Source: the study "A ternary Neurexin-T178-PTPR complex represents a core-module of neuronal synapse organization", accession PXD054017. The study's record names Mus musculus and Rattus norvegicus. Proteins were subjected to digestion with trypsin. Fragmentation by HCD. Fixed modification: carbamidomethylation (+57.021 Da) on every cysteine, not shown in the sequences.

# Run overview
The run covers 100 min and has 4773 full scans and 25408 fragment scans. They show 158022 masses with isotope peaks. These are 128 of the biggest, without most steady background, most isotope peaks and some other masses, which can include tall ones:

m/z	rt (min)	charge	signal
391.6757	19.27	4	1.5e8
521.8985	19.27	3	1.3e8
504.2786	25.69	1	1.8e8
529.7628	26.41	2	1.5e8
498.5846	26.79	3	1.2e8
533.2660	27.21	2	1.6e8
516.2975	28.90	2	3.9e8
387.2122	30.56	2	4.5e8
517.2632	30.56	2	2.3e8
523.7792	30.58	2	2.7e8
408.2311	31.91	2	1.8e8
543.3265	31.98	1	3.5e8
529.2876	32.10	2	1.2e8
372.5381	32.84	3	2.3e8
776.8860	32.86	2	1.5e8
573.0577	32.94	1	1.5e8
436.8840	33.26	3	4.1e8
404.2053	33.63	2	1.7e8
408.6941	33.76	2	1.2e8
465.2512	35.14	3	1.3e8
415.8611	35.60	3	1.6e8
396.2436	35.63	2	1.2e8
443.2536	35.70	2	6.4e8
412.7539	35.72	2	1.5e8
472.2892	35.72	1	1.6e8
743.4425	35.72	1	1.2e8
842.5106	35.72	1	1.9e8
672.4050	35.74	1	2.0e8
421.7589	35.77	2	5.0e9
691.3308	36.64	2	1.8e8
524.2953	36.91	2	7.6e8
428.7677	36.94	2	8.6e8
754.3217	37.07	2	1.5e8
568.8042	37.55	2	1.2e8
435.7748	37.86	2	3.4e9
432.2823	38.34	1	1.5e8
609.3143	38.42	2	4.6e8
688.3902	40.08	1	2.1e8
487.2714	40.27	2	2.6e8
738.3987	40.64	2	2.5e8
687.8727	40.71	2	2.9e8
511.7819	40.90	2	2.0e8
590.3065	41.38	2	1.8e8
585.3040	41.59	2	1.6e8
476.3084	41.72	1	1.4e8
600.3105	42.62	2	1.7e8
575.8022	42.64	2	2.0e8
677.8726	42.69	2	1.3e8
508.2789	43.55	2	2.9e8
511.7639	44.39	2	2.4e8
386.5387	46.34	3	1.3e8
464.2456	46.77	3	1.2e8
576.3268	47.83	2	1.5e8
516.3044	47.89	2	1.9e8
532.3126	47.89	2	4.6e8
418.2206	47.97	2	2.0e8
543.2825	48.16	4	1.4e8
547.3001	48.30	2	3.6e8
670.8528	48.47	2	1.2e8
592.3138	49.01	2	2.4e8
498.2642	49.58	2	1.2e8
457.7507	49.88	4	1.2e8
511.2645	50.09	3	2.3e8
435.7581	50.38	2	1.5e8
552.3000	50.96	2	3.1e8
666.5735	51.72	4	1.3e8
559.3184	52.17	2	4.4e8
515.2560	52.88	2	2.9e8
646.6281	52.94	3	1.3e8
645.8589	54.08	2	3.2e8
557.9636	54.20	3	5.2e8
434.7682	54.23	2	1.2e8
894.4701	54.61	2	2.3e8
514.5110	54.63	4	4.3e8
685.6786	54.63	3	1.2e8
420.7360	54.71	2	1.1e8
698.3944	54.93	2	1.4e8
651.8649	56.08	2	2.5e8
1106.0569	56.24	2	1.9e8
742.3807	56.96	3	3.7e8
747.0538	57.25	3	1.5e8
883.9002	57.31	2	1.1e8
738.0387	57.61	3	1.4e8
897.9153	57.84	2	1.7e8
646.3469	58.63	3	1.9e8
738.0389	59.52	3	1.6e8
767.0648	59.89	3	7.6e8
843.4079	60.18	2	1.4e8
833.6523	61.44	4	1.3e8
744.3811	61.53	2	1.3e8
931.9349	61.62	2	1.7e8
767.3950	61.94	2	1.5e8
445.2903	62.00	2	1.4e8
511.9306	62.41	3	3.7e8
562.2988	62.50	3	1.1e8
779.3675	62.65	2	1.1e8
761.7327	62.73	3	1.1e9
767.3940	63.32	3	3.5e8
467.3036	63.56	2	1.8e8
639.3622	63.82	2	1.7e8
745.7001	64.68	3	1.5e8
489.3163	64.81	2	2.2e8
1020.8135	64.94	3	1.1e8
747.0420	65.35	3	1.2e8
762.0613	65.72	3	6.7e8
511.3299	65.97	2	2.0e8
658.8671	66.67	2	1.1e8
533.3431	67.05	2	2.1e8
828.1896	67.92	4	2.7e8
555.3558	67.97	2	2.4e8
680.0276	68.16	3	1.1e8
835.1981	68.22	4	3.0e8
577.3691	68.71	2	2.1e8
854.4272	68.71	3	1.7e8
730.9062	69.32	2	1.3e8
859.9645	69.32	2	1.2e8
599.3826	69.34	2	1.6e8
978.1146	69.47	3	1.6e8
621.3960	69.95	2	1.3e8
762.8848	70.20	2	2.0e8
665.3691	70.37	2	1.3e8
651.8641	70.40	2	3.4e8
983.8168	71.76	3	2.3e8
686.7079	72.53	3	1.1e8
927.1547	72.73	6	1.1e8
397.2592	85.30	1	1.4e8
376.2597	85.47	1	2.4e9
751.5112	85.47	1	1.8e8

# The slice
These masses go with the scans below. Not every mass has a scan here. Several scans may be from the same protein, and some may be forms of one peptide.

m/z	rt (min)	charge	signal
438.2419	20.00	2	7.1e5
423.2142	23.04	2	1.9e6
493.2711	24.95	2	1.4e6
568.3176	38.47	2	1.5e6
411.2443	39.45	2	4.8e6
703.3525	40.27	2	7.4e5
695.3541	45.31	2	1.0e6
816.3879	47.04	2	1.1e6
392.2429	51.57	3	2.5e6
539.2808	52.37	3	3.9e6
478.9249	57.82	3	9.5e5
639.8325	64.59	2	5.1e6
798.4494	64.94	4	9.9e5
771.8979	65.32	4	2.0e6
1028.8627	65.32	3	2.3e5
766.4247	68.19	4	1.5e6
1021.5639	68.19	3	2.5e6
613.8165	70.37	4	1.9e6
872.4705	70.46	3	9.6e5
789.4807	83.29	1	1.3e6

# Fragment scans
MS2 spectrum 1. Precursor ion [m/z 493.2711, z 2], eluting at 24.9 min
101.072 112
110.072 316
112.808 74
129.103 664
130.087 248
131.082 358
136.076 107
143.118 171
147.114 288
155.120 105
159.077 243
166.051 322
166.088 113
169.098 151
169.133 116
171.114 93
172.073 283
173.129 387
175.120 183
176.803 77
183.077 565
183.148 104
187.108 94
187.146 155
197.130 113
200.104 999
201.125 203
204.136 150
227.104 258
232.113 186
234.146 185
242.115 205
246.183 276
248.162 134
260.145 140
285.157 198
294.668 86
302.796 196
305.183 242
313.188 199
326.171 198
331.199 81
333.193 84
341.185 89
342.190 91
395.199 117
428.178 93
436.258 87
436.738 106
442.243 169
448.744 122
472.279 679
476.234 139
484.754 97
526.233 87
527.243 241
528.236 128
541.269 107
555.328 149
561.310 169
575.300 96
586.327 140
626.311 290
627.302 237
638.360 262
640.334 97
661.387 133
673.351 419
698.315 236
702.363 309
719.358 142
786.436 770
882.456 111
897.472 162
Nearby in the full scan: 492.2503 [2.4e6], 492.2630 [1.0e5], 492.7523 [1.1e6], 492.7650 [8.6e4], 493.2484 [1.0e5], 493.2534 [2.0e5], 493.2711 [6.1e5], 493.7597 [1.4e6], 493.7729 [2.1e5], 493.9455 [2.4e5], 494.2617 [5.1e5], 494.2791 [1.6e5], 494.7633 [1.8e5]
Proposed peptide: AQLSNPEVK - very high, 99%
Source protein: Plexin-A1 (Plxna1, P70206, Mus musculus)
Peak labels: {"imm Q": 101.072, "y1-H2O": 129.103, "y1-NH3": 130.087, "y1": 147.114, "b2-NH3": 183.077, "b2": 200.104, "y2": 246.183, "b3": 313.188, "PEV internal": 326.171, "SNPE internal": 428.178, "y8-H2O++": 448.744, "y4": 472.279, "prec-NH3++": 484.754, "y5": 586.327, "y6": 673.351, "y7": 786.436, "y8-NH3": 897.472}
Likely interfering peptide: NGLM[Oxidation]LHTGK, charge 2, m/z 493.76; its peaks: b2 172.073, y2 204.136, b3 285.157, y3 305.183, y4 442.243, y5 555.328, y6 702.363

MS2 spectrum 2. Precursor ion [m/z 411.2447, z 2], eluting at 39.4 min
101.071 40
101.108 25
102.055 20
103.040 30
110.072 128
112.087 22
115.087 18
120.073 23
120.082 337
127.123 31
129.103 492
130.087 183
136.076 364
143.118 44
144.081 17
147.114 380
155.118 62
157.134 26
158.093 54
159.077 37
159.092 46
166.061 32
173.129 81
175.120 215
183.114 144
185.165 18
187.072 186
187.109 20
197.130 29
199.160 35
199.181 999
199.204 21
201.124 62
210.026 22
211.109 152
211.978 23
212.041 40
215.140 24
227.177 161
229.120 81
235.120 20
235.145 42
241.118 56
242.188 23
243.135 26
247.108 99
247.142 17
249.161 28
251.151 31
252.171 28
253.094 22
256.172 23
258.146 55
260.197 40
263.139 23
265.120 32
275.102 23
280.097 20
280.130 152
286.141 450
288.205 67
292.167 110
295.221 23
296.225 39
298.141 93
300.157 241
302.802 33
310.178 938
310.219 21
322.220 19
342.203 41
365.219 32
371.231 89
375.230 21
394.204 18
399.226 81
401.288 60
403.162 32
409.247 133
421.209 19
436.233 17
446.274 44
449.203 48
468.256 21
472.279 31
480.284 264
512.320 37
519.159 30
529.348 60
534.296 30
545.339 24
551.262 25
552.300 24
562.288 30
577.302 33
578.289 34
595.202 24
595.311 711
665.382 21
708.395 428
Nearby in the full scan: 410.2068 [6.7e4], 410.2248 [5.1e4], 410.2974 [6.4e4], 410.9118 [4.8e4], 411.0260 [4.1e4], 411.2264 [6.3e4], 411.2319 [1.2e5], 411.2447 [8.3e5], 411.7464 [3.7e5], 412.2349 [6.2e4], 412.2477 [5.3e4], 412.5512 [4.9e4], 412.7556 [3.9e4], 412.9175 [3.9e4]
Proposed peptide: LLDAVYK - low, 50%; or ILDAVYK - low, 50%
Source protein: Plexin-A1 (Plxna1, P70206, Mus musculus) (or a close relative)
Peak labels (first sequence): {"imm K": 101.108, "y1-H2O": 129.103, "y1-NH3": 130.087, "imm Y": 136.076, "y1": 147.114, "DA-CO internal": 159.077, "DA internal": 187.072, "a2": 199.181, "LD-CO internal": 201.124, "b2": 227.177, "LD internal": 229.120, "VY-CO internal": 235.145, "VY internal": 263.139, "DAV internal": 286.141, "y2-H2O": 292.167, "LDA internal": 300.157, "y2": 310.178, "b3": 342.203, "LDAV internal": 399.226, "y3": 409.247, "DAVY internal": 449.203, "y4": 480.284, "y5-H2O": 577.302, "y5-NH3": 578.289, "y5": 595.311, "y6": 708.395}

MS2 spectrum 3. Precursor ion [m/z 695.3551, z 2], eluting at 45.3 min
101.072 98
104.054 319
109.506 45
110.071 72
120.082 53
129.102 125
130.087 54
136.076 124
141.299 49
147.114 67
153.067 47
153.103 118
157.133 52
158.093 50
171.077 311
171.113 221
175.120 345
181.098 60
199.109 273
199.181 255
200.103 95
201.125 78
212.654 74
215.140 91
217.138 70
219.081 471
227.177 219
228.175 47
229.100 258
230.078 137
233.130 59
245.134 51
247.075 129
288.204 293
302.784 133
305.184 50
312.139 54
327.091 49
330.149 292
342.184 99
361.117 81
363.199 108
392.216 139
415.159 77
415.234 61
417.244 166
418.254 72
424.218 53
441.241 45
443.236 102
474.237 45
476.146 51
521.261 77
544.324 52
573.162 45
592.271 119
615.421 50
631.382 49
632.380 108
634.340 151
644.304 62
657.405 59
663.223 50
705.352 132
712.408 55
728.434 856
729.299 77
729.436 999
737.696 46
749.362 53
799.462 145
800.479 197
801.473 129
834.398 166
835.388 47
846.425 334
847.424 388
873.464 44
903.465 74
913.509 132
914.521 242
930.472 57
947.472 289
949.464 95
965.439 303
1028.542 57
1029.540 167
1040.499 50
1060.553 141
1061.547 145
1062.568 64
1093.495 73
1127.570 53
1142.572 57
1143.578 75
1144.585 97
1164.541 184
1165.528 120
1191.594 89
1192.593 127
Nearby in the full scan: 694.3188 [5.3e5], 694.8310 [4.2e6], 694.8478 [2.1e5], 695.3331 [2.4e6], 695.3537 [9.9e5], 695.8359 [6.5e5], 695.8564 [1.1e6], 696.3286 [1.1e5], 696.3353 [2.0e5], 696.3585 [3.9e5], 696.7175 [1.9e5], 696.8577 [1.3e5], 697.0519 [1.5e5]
Proposed peptide: TPMITPDLESGTK - very high, 99%
Source protein: Plexin-A1 (Plxna1, P70206, Mus musculus)
Peak labels: {"imm M": 104.054, "y1-H2O": 129.102, "y1-NH3": 130.087, "y1": 147.114, "a2": 171.113, "b2-H2O": 181.098, "b2": 199.109, "y3": 305.184, "b3-H2O": 312.139, "b3": 330.149, "PMI internal": 342.184, "y4": 392.216, "b4": 443.236, "y9++": 474.237, "y5": 521.261, "y6": 634.340, "y7": 749.362, "y8": 846.425, "y9": 947.472, "y10": 1060.553, "y11": 1191.594, "y11 isotope": 1192.593}
Likely interfering peptide: DMNDNAPTIEIR, charge 2, m/z 694.83; its peaks: y1 175.120, b2 247.075, y2 288.204, b3 361.117, b4 476.146, y5 631.382, y6 728.434, y8 913.509, y9 1028.542

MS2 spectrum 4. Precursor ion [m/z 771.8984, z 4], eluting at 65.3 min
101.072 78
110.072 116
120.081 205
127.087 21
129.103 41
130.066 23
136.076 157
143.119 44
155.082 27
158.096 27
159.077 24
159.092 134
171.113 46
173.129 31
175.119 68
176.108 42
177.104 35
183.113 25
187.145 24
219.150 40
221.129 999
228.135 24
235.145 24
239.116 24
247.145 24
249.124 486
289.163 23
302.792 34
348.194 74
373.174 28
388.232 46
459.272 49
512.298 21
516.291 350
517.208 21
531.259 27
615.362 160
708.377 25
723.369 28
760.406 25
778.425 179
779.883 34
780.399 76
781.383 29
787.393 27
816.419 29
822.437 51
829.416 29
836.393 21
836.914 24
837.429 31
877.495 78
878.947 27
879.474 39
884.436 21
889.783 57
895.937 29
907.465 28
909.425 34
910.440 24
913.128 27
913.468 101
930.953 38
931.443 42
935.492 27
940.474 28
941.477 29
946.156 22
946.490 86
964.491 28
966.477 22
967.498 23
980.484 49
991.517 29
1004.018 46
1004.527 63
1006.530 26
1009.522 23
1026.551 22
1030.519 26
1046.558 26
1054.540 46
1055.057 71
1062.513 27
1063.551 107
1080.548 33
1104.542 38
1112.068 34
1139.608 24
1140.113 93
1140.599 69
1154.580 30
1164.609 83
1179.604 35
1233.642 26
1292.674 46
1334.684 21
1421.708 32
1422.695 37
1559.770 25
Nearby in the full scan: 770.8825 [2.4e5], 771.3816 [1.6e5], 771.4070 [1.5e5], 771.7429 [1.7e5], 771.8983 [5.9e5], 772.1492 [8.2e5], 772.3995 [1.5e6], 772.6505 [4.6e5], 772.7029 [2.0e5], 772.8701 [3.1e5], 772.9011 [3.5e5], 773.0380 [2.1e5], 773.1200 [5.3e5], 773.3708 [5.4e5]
Proposed peptide: TFVASDWGLTHLVVHEQTGEVYVGAVNR - very high, 99%
Source protein: Plexin-A1 (Plxna1, P70206, Mus musculus)
Peak labels: {"imm Q": 101.072, "imm H": 110.072, "imm F": 120.081, "imm Y": 136.076, "VA-CO internal": 143.119, "AS internal": 159.077, "imm W": 159.092, "VA internal": 171.113, "y1": 175.119, "FV-CO internal": 219.150, "a2": 221.129, "VGA internal": 228.135, "TH internal": 239.116, "FV internal": 247.145, "b2": 249.124, "y2": 289.163, "b3": 348.194, "VASD internal": 373.174, "y3": 388.232, "y4": 459.272, "y5": 516.291, "y6": 615.362, "y7": 778.425, "y14++": 779.883, "y15++": 829.416, "y8": 877.495, "y16++": 878.947, "y25+++": 913.128, "y17++": 935.492, "y26+++": 946.156, "y18++": 1004.018, "y18++ isotope": 1004.527, "y9": 1006.530, "y19++": 1054.540, "y10": 1063.551, "b20++": 1104.542, "y21++": 1139.608, "y11": 1164.609, "y12": 1292.674, "y13": 1421.708}

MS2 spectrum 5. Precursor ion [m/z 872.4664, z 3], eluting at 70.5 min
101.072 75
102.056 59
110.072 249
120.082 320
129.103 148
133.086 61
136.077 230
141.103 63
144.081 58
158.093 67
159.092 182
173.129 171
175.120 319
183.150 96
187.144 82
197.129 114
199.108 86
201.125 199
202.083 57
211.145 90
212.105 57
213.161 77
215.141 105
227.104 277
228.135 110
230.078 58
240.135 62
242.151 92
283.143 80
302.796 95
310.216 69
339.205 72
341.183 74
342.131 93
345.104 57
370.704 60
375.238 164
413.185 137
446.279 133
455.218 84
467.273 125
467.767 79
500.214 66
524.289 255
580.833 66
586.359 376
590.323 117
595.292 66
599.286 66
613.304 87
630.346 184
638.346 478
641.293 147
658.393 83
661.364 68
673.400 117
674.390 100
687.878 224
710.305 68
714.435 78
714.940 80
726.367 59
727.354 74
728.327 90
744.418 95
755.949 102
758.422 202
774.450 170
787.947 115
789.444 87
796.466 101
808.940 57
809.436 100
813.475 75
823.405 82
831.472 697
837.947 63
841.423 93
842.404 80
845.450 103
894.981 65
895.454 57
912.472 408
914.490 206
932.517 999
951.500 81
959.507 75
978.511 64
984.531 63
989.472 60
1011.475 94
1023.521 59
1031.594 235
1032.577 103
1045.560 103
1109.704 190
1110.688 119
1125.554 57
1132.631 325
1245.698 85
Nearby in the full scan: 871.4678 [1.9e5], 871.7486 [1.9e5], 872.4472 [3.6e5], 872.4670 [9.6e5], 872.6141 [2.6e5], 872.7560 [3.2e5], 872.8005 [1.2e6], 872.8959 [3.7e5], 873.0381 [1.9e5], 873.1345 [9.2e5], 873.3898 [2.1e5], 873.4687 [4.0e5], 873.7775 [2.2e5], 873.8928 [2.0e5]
Proposed peptide: IDPEWSINSGGTLLTVTGTNLATVR - very high, 99%
Source protein: Plexin-A1 (Plxna1, P70206, Mus musculus)
Peak labels: {"imm E": 102.056, "y1-NH3": 158.093, "imm W": 159.092, "y1": 175.120, "a2": 201.125, "SGG internal": 202.083, "DPE internal": 342.131, "y3": 375.238, "PEW internal": 413.185, "y4": 446.279, "b4": 455.218, "PEWS internal": 500.214, "a5": 613.304, "b5": 641.293, "y6": 673.400, "b6-H2O": 710.305, "b6": 728.327, "y7": 774.450, "b7-H2O": 823.405, "y8": 831.472, "b7": 841.423, "y9-H2O": 914.490, "y9": 932.517, "y10": 1031.594, "y11": 1132.631, "y12": 1245.698}

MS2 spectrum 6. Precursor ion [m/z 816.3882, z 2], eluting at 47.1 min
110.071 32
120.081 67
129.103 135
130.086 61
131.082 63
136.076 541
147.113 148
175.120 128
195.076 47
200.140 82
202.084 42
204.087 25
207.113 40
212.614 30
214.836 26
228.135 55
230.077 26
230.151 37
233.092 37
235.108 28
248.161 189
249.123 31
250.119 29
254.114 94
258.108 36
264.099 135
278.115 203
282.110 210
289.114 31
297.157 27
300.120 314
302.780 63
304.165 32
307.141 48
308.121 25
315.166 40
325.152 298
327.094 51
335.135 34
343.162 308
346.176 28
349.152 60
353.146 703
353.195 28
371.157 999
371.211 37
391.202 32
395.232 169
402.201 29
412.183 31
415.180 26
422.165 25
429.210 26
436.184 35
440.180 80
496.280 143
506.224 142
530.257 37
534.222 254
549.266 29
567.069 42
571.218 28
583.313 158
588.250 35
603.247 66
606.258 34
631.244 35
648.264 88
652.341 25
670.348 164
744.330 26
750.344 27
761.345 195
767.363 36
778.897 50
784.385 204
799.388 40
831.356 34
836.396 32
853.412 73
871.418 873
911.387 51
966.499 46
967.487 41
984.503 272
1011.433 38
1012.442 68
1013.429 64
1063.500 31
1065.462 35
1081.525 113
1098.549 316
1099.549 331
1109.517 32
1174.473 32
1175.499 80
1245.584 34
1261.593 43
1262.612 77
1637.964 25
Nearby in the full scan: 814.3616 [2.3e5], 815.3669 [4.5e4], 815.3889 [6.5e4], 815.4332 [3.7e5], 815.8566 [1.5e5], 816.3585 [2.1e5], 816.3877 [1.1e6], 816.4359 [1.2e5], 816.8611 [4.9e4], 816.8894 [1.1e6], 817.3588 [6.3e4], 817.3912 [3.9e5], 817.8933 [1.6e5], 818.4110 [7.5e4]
Proposed peptide: [Gln->pyro-Glu]-QTSAYNISNSSTFTK - very high, 99%
Source protein: Plexin-A1 (Plxna1, P70206, Mus musculus)
Peak labels: {"imm F": 120.081, "y1-H2O": 129.103, "y1-NH3": 130.086, "imm Y": 136.076, "y1": 147.113, "b2-H2O": 195.076, "NI-CO internal": 200.140, "SN internal": 202.084, "AY-CO internal": 207.113, "NI internal": 228.135, "y2-H2O": 230.151, "AY internal": 235.108, "y2": 248.161, "TF internal": 249.123, "YN-CO internal": 250.119, "YN internal": 278.115, "b3-H2O": 282.110, "SNS internal": 289.114, "NIS-H2O internal": 297.157, "b3": 300.120, "NIS internal": 315.166, "a4": 343.162, "AYN internal": 349.152, "b4-H2O": 353.146, "b4": 371.157, "y3": 395.232, "ISNS internal": 402.201, "NISN internal": 429.210, "SAYN internal": 436.184, "y4": 496.280, "a5": 506.224, "b5": 534.222, "y5": 583.313, "b6-NH3": 631.244, "b6": 648.264, "y6": 670.348, "b7-NH3": 744.330, "b7": 761.345, "y7-NH3": 767.363, "y7": 784.385, "b8-NH3": 831.356, "y8-H2O": 853.412, "y8": 871.418, "y9-H2O": 966.499, "y9": 984.503, "y10-NH3": 1081.525, "y10": 1098.549, "y10 isotope": 1099.549}

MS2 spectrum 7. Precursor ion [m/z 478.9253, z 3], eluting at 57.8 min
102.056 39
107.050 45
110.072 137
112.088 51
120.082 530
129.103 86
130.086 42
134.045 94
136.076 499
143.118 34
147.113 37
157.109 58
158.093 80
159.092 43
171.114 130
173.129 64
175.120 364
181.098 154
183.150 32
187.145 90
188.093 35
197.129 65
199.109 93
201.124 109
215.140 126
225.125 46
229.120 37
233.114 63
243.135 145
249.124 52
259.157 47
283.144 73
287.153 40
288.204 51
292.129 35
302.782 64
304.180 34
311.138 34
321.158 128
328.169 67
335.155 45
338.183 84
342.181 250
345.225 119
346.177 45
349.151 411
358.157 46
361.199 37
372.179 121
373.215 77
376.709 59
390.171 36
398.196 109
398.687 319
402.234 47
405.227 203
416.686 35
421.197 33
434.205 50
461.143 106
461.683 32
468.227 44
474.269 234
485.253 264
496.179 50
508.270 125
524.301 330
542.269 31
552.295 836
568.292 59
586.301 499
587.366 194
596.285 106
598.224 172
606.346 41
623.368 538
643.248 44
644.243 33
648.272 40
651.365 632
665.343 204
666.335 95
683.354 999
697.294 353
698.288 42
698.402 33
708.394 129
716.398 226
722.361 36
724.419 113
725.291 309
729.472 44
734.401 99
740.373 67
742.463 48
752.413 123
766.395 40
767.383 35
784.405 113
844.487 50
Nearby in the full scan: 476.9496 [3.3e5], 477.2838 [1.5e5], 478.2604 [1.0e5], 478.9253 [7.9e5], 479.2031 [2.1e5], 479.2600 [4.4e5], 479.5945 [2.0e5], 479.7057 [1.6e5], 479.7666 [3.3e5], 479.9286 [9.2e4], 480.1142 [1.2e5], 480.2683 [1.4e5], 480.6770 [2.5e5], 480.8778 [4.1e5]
Proposed peptide: RFTFVTPTFYR - very high, 99%
Source protein: Plexin-A1 (Plxna1, P70206, Mus musculus)
Peak labels: {"imm R-NH3": 112.088, "imm F": 120.082, "imm Y": 136.076, "y1-H2O": 157.109, "y1-NH3": 158.093, "TP-CO internal": 171.114, "VT-CO internal": 173.129, "y1": 175.120, "TP-H2O internal": 181.098, "TP internal": 199.109, "VT internal": 201.124, "FT internal": 249.124, "FY-CO internal": 283.144, "b2-NH3": 287.153, "b2": 304.180, "FY internal": 311.138, "y2-NH3": 321.158, "PTF-H2O internal": 328.169, "y2": 338.183, "y5++": 342.181, "PTF internal": 346.177, "b6++": 376.709, "b3": 405.227, "y3-NH3": 468.227, "y3": 485.253, "a4": 524.301, "b4": 552.295, "y4-H2O": 568.292, "y4": 586.301, "a5": 623.368, "b5": 651.365, "y5-H2O": 665.343, "y5-NH3": 666.335, "y5": 683.354, "a6": 724.419, "b6-H2O": 734.401, "b6": 752.413, "y6-H2O": 766.395, "y6-NH3": 767.383, "y6": 784.405}

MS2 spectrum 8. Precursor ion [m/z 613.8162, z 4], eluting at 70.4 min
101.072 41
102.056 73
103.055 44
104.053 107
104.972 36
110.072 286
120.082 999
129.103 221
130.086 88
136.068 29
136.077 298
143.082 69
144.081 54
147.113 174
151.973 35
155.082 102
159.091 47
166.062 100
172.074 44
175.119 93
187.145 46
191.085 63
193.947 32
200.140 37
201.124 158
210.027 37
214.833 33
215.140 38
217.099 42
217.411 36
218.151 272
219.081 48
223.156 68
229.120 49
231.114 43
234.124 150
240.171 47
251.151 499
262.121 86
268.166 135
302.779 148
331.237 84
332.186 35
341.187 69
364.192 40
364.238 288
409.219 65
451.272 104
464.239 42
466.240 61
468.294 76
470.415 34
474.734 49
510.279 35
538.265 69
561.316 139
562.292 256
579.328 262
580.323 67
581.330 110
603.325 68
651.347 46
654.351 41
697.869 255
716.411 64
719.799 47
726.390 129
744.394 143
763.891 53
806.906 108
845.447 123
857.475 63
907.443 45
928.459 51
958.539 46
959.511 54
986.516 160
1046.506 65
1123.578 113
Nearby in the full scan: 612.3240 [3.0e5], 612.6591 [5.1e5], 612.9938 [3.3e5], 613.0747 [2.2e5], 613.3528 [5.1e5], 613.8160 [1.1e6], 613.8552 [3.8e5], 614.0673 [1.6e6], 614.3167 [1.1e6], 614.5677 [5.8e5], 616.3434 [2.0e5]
Proposed peptide: LHLSQFNSMSALHEIYSYIAK - very high, 99%
Source protein: Plexin-A1 (Plxna1, P70206, Mus musculus)
Peak labels: {"imm Q": 101.072, "imm E": 102.056, "imm M": 104.053, "imm H": 110.072, "imm F": 120.082, "y1-H2O": 129.103, "y1-NH3": 130.086, "imm Y": 136.077, "y1": 147.113, "SM-CO internal": 191.085, "y2-H2O": 200.140, "y2-NH3": 201.124, "y2": 218.151, "SM internal": 219.081, "a2": 223.156, "FN-CO internal": 234.124, "b2": 251.151, "FN internal": 262.121, "y3": 331.237, "y6-NH3++": 364.192, "b3": 364.238, "SALH internal": 409.219, "b4": 451.272, "b8++": 464.239, "HLSQ internal": 466.240, "y14+++": 538.265, "b5-H2O": 561.316, "y9++": 562.292, "b5": 579.328, "y5": 581.330, "y11++": 654.351, "y12++": 697.869, "b6": 726.390, "y6": 744.394, "y14++": 806.906, "y7": 857.475, "y16-H2O++": 928.459, "y8": 986.516, "y9": 1123.578}

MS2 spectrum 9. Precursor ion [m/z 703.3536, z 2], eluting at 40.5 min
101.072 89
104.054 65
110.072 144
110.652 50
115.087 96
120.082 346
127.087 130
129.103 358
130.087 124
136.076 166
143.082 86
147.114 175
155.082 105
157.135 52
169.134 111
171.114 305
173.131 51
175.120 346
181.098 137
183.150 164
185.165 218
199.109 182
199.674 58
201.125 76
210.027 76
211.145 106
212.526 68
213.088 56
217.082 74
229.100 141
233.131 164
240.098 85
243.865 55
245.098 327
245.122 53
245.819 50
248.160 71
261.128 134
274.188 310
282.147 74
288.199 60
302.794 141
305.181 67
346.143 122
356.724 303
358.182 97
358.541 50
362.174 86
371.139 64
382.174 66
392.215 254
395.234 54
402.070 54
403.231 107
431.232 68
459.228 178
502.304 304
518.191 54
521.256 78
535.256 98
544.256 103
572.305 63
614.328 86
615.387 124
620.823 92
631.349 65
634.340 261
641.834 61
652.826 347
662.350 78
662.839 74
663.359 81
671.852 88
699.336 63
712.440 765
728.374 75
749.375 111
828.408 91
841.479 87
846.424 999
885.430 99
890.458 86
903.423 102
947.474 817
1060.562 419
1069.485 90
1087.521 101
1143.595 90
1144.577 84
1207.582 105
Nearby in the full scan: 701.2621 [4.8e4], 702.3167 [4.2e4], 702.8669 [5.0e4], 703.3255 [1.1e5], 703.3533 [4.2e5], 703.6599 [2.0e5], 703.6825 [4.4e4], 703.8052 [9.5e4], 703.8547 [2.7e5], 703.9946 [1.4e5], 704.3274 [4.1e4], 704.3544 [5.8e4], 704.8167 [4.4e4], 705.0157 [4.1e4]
Relative to scan 3, this peptide measures about 16.00 Da heavier. Recurring here: scan 3's y3, y4, y5, y6, y7, y8, y9 and y10. Shifted by that mass: that scan's b3 to 346.143, b4 to 459.228, y11 to 1207.582.
Proposed peptide: TPM[Oxidation]ITPDLESGTK - very high, 99%
Source protein: Plexin-A1 (Plxna1, P70206, Mus musculus)
Peak labels: {"imm M": 104.054, "y1-H2O": 129.103, "y1-NH3": 130.087, "y1": 147.114, "a2": 171.114, "b2-H2O": 181.098, "b2": 199.109, "y2": 248.160, "b3-CH4SO": 282.147, "y3": 305.181, "b3": 346.143, "PM[Oxidation]I internal": 358.182, "M[Oxidation]IT internal": 362.174, "y4": 392.215, "a4": 431.232, "b4": 459.228, "y5": 521.256, "y12-CH4SO++": 620.823, "y6": 634.340, "y12++": 652.826, "y7": 749.375, "y8-H2O": 828.408, "y8": 846.424, "b8": 885.430, "y9": 947.474, "y10": 1060.562, "y11-CH4SO": 1143.595, "y11": 1207.582}

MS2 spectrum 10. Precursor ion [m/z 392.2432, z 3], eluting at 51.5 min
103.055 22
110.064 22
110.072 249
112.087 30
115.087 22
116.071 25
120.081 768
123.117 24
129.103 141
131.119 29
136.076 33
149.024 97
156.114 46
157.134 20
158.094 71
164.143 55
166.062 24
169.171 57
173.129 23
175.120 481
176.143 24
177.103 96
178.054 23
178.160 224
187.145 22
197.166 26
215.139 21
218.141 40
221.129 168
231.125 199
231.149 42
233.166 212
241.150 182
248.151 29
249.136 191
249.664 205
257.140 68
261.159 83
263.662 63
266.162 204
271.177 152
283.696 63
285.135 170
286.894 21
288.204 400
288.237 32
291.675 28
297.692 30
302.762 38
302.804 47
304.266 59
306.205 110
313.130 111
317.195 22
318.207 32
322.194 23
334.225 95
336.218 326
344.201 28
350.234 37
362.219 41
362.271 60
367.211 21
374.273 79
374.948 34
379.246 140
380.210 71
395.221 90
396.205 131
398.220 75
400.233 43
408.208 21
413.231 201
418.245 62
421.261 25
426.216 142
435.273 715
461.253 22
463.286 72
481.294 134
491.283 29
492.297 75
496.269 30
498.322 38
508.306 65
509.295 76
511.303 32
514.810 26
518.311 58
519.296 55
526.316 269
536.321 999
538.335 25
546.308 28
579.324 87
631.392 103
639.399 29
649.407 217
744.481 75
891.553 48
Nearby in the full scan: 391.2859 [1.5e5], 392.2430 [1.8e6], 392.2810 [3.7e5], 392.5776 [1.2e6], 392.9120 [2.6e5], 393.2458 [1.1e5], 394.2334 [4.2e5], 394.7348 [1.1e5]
Proposed peptide: KHFLLTFIR - very high, 99%
Source protein: Plexin-A1 (Plxna1, P70206, Mus musculus)
Peak labels: {"imm H": 110.072, "imm R-NH3": 112.087, "imm F": 120.081, "y1-NH3": 158.094, "y1": 175.120, "LT-CO internal": 187.145, "LT internal": 215.139, "y3++": 218.141, "FL-CO internal": 233.166, "b2-H2O": 248.151, "b2-NH3": 249.136, "HF-CO internal": 257.140, "FL internal": 261.159, "b4++": 263.662, "b2": 266.162, "y2-NH3": 271.177, "HF internal": 285.135, "y2": 288.204, "b6-NH3++": 362.219, "b3-H2O": 395.221, "b3-NH3": 396.205, "HFL internal": 398.220, "b3": 413.231, "y3-NH3": 418.245, "y3": 435.273, "b8-NH3++": 492.297, "a4": 498.322, "b4-H2O": 508.306, "HFLL internal": 511.303, "y8-H2O++": 514.810, "y4-H2O": 518.311, "y4-NH3": 519.296, "b4": 526.316, "y4": 536.321, "y5-H2O": 631.392, "b5": 639.399, "y5": 649.407, "y6-H2O": 744.481, "y7-H2O": 891.553}

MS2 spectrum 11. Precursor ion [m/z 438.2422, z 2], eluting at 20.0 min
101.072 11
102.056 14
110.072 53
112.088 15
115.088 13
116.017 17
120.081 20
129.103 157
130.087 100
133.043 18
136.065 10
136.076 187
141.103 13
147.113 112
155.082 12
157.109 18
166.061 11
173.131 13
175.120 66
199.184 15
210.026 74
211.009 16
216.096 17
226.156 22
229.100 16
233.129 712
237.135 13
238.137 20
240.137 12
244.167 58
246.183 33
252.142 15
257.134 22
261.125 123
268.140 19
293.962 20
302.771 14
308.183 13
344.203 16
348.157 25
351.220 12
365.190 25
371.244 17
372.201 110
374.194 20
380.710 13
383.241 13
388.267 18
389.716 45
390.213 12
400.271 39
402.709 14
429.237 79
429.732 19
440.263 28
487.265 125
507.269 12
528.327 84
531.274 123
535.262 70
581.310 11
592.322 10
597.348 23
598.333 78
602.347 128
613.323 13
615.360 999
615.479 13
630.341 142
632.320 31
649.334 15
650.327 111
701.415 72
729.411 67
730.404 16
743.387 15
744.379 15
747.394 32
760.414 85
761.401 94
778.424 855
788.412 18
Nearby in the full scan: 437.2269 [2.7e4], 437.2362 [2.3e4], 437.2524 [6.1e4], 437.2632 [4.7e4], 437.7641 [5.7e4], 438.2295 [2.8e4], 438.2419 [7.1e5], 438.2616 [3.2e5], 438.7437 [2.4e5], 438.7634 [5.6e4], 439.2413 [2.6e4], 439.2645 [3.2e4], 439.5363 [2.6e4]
Proposed peptide: PYSQRPK - very high, 99%
Source protein: Plexin-A1 (Plxna1, P70206, Mus musculus) (or a close relative)
Peak labels: {"imm Q": 101.072, "imm R-NH3": 112.088, "y1-H2O": 129.103, "y1-NH3": 130.087, "imm Y": 136.076, "y1": 147.113, "y2-H2O": 226.156, "a2": 233.129, "y2": 244.167, "b2": 261.125, "y5++": 308.183, "b3": 348.157, "b6++": 365.190, "SQR internal": 372.201, "y6-H2O++": 380.710, "y3-NH3": 383.241, "y6++": 389.716, "y3": 400.271, "prec-H2O++": 429.237, "prec-NH3++": 429.732, "y4": 528.327, "YSQR internal": 535.262, "y5-H2O": 597.348, "y5-NH3": 598.333, "y5": 615.360, "b5": 632.320, "y6-H2O": 760.414, "y6-NH3": 761.401, "y6": 778.424}

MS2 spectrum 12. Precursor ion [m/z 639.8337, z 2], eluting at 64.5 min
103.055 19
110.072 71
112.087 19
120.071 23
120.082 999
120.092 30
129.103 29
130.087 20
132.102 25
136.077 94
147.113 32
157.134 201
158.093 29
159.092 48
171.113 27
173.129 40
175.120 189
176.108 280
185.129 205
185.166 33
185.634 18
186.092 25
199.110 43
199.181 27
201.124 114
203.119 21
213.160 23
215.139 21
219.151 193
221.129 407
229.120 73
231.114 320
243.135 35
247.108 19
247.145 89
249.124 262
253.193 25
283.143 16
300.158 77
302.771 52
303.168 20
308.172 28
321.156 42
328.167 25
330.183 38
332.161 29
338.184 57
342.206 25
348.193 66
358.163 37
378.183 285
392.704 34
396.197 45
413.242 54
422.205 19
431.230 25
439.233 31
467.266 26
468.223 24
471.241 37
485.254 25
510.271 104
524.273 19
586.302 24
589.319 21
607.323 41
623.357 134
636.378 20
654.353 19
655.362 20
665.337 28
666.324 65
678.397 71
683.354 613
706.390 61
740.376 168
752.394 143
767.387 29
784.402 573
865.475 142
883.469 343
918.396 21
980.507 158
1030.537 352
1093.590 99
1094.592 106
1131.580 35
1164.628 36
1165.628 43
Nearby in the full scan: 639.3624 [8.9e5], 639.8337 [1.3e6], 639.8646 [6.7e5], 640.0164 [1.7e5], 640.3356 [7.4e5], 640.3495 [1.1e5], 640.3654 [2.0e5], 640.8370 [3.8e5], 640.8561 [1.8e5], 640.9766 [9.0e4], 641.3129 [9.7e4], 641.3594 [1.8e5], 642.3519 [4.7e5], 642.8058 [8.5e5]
Relative to scan 7, the neutral mass is about 156.10 Da lighter. Shared peaks include scan 7's y1, y2, y3, y4, y5 and y6. Shifted by that mass: that scan's b3 to 249.124 (b2 here), b4 to 396.197 (b3 here).
Proposed peptide: FTFVTPTFYR - very high, 99%
Source protein: Plexin-A1 (Plxna1, P70206, Mus musculus)
Peak labels: {"imm R-NH3": 112.087, "imm F": 120.082, "imm Y": 136.077, "y1-NH3": 158.093, "TP-CO internal": 171.113, "VT-CO internal": 173.129, "y1": 175.120, "TP internal": 199.110, "VT internal": 201.124, "FV-CO internal": 219.151, "a2": 221.129, "b2-H2O": 231.114, "FV internal": 247.145, "b2": 249.124, "TPT internal": 300.158, "y2-NH3": 321.156, "TFV-H2O internal": 330.183, "y2": 338.184, "TFV internal": 348.193, "b3-H2O": 378.183, "y6++": 392.704, "b3": 396.197, "y3-NH3": 468.223, "y3": 485.254, "y4": 586.302, "y5-H2O": 665.337, "y5-NH3": 666.324, "y5": 683.354, "y6": 784.402, "y7": 883.469, "y8": 1030.537, "y9": 1131.580}
Likely interfering peptide: LALDIEIATYR, charge 2, m/z 639.36; its peaks: b2 185.129, b4 413.242, y3 439.233, y4 510.271, y5 623.357, y6 752.394, y8 980.507, y9 1093.590, y10 1164.628

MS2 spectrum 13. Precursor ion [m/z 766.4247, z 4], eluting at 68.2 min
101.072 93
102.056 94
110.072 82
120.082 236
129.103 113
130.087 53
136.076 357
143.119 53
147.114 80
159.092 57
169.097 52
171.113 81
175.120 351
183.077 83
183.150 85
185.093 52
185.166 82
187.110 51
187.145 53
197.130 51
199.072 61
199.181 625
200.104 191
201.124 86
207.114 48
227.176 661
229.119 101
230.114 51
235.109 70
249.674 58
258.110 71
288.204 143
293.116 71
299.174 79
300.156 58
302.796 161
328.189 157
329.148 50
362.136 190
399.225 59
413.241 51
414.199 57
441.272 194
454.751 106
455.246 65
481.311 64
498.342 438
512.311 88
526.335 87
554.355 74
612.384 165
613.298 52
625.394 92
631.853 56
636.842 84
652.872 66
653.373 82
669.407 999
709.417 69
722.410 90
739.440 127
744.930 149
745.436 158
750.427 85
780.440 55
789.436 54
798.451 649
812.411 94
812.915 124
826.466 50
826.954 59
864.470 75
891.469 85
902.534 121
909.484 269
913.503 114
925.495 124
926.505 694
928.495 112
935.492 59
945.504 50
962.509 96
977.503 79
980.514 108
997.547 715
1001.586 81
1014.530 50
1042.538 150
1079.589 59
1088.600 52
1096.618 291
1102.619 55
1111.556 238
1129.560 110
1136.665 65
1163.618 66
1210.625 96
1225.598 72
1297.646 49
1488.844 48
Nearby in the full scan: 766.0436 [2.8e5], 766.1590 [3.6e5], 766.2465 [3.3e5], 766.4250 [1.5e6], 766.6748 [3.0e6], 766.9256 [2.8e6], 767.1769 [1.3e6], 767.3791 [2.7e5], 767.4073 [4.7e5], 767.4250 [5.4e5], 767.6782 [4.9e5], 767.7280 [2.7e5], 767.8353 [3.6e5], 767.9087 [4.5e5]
Proposed peptide: ILVDLANPSGRPALAYESVVAQEGNPILR - very high, 99%
Source protein: Plexin-A1 (Plxna1, P70206, Mus musculus)
Peak labels: {"imm Q": 101.072, "imm E": 102.056, "imm Y": 136.076, "VA-CO internal": 143.119, "PA internal": 169.097, "VA internal": 171.113, "y1": 175.120, "PS internal": 185.093, "SV internal": 187.110, "a2": 199.181, "AQ internal": 200.104, "DL-CO internal": 201.124, "AY-CO internal": 207.114, "b2": 227.176, "DL internal": 229.119, "QE-CO internal": 230.114, "AY internal": 235.109, "y4++": 249.674, "QE internal": 258.110, "y2": 288.204, "YE internal": 293.116, "LAN internal": 299.174, "DLA internal": 300.156, "LVD internal": 328.189, "AQE internal": 329.148, "VDLA internal": 399.225, "DLAN internal": 414.199, "b4": 441.272, "y8-H2O++": 454.751, "y8-NH3++": 455.246, "y4-NH3": 481.311, "y4": 498.342, "b5": 554.355, "y5": 612.384, "b6": 625.394, "b13++": 652.872, "b13++ isotope": 653.373, "y6": 669.407, "b14++": 709.417, "b7-NH3": 722.410, "b7": 739.440, "b15++": 744.930, "b15++ isotope": 745.436, "y7-H2O": 780.440, "y7": 798.451, "b16++": 826.466, "y8-NH3": 909.484, "b18-H2O++": 925.495, "y8": 926.505, "y9-NH3": 980.514, "y9": 997.547, "y10-NH3": 1079.589, "y10": 1096.618, "b15": 1488.844}

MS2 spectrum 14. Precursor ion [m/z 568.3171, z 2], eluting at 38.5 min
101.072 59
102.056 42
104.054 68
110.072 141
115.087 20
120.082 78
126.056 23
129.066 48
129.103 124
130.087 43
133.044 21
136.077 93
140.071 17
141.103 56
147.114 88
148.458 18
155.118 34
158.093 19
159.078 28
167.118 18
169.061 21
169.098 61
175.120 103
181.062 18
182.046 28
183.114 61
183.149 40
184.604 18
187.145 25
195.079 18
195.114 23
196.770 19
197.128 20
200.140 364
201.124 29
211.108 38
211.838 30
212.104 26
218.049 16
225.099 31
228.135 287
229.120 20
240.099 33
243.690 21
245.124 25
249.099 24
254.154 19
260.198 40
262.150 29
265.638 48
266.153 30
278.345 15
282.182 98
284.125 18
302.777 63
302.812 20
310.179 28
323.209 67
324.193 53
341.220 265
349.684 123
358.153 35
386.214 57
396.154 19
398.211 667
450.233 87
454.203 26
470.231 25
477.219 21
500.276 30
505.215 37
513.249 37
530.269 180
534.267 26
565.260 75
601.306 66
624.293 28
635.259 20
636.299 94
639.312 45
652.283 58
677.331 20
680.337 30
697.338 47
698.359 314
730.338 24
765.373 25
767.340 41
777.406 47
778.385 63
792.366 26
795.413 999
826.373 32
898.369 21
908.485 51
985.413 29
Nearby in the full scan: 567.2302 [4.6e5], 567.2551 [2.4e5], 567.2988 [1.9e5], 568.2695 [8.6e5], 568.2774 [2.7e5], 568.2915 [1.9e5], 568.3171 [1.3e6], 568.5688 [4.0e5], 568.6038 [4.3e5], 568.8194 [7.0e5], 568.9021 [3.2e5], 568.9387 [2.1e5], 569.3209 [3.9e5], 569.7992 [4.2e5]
Proposed peptide: NLLPPAPGNSR - very high, 99%
Source protein: Plexin-A1 (Plxna1, P70206, Mus musculus)
Peak labels: {"PA-CO internal": 141.103, "y1-NH3": 158.093, "PP-CO internal": 167.118, "PA internal": 169.098, "y1": 175.120, "PP internal": 195.114, "a2": 200.140, "b2-NH3": 211.108, "b2": 228.135, "y2-NH3": 245.124, "y2": 262.150, "y5++": 265.638, "b3-H2O": 323.209, "b3-NH3": 324.193, "b3": 341.220, "y7++": 349.684, "y8++": 398.211, "y5-NH3": 513.249, "y5": 530.269, "PPAPGN internal": 534.267, "y6": 601.306, "y7": 698.359, "y8-H2O": 777.406, "y8-NH3": 778.385, "y8": 795.413}

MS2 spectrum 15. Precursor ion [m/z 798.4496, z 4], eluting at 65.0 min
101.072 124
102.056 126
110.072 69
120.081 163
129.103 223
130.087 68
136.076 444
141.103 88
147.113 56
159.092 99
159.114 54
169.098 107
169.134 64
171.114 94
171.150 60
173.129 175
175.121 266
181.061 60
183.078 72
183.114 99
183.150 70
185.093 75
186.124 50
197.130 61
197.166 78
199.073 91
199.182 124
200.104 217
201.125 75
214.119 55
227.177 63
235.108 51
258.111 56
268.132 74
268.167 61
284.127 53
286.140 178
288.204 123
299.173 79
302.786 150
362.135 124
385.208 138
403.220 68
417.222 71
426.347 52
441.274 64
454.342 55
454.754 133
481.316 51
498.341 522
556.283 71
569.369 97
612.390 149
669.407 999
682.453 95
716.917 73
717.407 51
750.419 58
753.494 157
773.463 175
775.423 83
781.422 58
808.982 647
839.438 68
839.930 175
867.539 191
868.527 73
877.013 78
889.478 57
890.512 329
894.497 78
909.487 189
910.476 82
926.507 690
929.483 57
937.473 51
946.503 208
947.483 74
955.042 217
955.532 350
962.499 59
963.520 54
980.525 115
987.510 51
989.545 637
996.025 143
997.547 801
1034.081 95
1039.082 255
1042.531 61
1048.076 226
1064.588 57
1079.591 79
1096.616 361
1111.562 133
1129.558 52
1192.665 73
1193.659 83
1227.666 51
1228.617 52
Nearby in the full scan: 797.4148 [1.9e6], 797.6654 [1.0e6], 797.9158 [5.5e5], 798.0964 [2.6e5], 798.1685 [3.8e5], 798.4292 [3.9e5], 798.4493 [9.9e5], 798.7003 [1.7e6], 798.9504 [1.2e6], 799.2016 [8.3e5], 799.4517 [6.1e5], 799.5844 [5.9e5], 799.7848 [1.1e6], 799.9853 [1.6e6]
Relative to scan 13, this peptide measures about 128.10 Da heavier. Recurring here: scan 13's y1, y2, y4, y5, y6, y8, y9 and y10. Shifted by that mass, divided by the ion's charge: that scan's b4 to 569.369 (b5 here), b5 to 682.453 (b6 here), b6 to 753.494 (b7 here), b7 to 867.539 (b8 here), b13++ to 716.917 (b14++ here).
Proposed peptide: KILVDLANPSGRPALAYESVVAQEGNPILR - very high, 99%
Source protein: Plexin-A1 (Plxna1, P70206, Mus musculus)
Peak labels: {"imm Q": 101.072, "imm E": 102.056, "imm Y": 136.076, "PA-CO internal": 141.103, "PA internal": 169.098, "b3-H2O++": 169.134, "VA internal": 171.114, "y1": 175.121, "PS internal": 185.093, "IL-CO internal": 199.182, "AQ internal": 200.104, "IL internal": 227.177, "AY internal": 235.108, "QE internal": 258.111, "y2": 288.204, "LAN internal": 299.173, "a4": 426.347, "ILVD internal": 441.274, "b4": 454.342, "y8-H2O++": 454.754, "y4-NH3": 481.316, "y4": 498.341, "b5": 569.369, "y5": 612.390, "y6": 669.407, "b6": 682.453, "b14++": 716.917, "b7": 753.494, "b15++": 773.463, "y22+++": 775.423, "y7-NH3": 781.422, "b16++": 808.982, "b8": 867.539, "b17++": 890.512, "y8-NH3": 909.487, "y8": 926.507, "b18++": 955.042, "y9-NH3": 980.525, "b19-H2O++": 989.545, "y9": 997.547, "b20-H2O++": 1039.082, "b20++": 1048.076, "y10-NH3": 1079.591, "y10": 1096.616}

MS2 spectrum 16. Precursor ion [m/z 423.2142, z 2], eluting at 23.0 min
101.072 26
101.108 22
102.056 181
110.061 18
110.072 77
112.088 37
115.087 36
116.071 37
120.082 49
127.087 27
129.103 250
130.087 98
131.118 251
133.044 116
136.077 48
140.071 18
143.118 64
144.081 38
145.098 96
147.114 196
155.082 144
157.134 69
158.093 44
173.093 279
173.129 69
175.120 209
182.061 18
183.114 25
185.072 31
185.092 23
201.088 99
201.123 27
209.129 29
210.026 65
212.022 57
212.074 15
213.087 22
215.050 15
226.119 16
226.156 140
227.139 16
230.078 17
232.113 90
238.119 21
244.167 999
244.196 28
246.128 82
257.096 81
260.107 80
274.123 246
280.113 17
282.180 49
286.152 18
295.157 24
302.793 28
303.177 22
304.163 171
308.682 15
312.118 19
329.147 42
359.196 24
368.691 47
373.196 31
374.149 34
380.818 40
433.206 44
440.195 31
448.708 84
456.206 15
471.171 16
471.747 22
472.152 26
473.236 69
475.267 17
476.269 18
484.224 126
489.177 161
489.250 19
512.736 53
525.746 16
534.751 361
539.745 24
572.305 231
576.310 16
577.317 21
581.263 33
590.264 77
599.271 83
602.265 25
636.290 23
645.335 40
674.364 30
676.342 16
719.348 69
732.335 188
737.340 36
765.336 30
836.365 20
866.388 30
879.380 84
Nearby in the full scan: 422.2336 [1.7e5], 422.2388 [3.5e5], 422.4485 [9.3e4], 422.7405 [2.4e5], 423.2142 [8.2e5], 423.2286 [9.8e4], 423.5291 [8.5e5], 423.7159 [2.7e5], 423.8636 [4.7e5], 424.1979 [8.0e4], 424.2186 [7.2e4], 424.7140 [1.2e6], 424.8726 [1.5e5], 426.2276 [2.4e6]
Proposed peptide: LCVNDPK - very high, 99%
Source protein: Plexin-A1 (Plxna1, P70206, Mus musculus)
Peak labels: {"imm K": 101.108, "y1-H2O": 129.103, "y1-NH3": 130.087, "imm C(cam)": 133.044, "y1": 147.114, "y2-H2O": 226.156, "y2-NH3": 227.139, "y2": 244.167, "a2": 246.128, "b2": 274.123, "VND internal": 329.147, "y3": 359.196, "b3": 373.196, "CVN internal": 374.149, "y4-NH3": 456.206, "y4": 473.236, "CVND internal": 489.177, "y5": 572.305, "b5": 602.265, "y6": 732.335}

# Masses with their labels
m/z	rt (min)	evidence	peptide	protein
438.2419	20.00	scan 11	PYSQRPK	Plxna1 (or a close relative)
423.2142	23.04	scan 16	LCVNDPK	Plxna1
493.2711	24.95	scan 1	AQLSNPEVK	Plxna1
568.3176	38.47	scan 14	NLLPPAPGNSR	Plxna1
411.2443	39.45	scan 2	LLDAVYK (I or L uncertain)	Plxna1 (or a close relative)
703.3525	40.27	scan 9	TPM[Oxidation]ITPDLESGTK	Plxna1
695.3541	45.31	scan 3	TPMITPDLESGTK	Plxna1
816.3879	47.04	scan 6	[Gln->pyro-Glu]-QTSAYNISNSSTFTK	Plxna1
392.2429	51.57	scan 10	KHFLLTFIR	Plxna1
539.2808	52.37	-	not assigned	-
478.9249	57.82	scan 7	RFTFVTPTFYR	Plxna1
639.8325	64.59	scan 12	FTFVTPTFYR	Plxna1
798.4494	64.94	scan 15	KILVDLANPSGRPALAYESVVAQEGNPILR	Plxna1
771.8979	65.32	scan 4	TFVASDWGLTHLVVHEQTGEVYVGAVNR	Plxna1
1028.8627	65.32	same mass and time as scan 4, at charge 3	TFVASDWGLTHLVVHEQTGEVYVGAVNR	Plxna1
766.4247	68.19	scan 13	ILVDLANPSGRPALAYESVVAQEGNPILR	Plxna1
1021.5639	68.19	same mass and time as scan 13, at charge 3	ILVDLANPSGRPALAYESVVAQEGNPILR	Plxna1
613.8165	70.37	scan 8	LHLSQFNSMSALHEIYSYIAK	Plxna1
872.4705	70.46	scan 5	IDPEWSINSGGTLLTVTGTNLATVR	Plxna1
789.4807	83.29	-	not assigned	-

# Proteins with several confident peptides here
- Scans 1, 2, 3, 4, 5, 6, 7, 8, 9, 10, 11, 12, 13, 14, 15 and 16: 15 peptides of Plexin-A1 (Plxna1, P70206, Mus musculus). These scans cover residues 41-68, 283-289, 457-486, 953-963, 1031-1039, 1051-1075, 1173-1183, 1363-1371, 1533-1539, 1542-1548, 1602-1616, 1638-1650 and 1839-1859 of its 1894 residues. 2 of the peptides could also come from a close relative.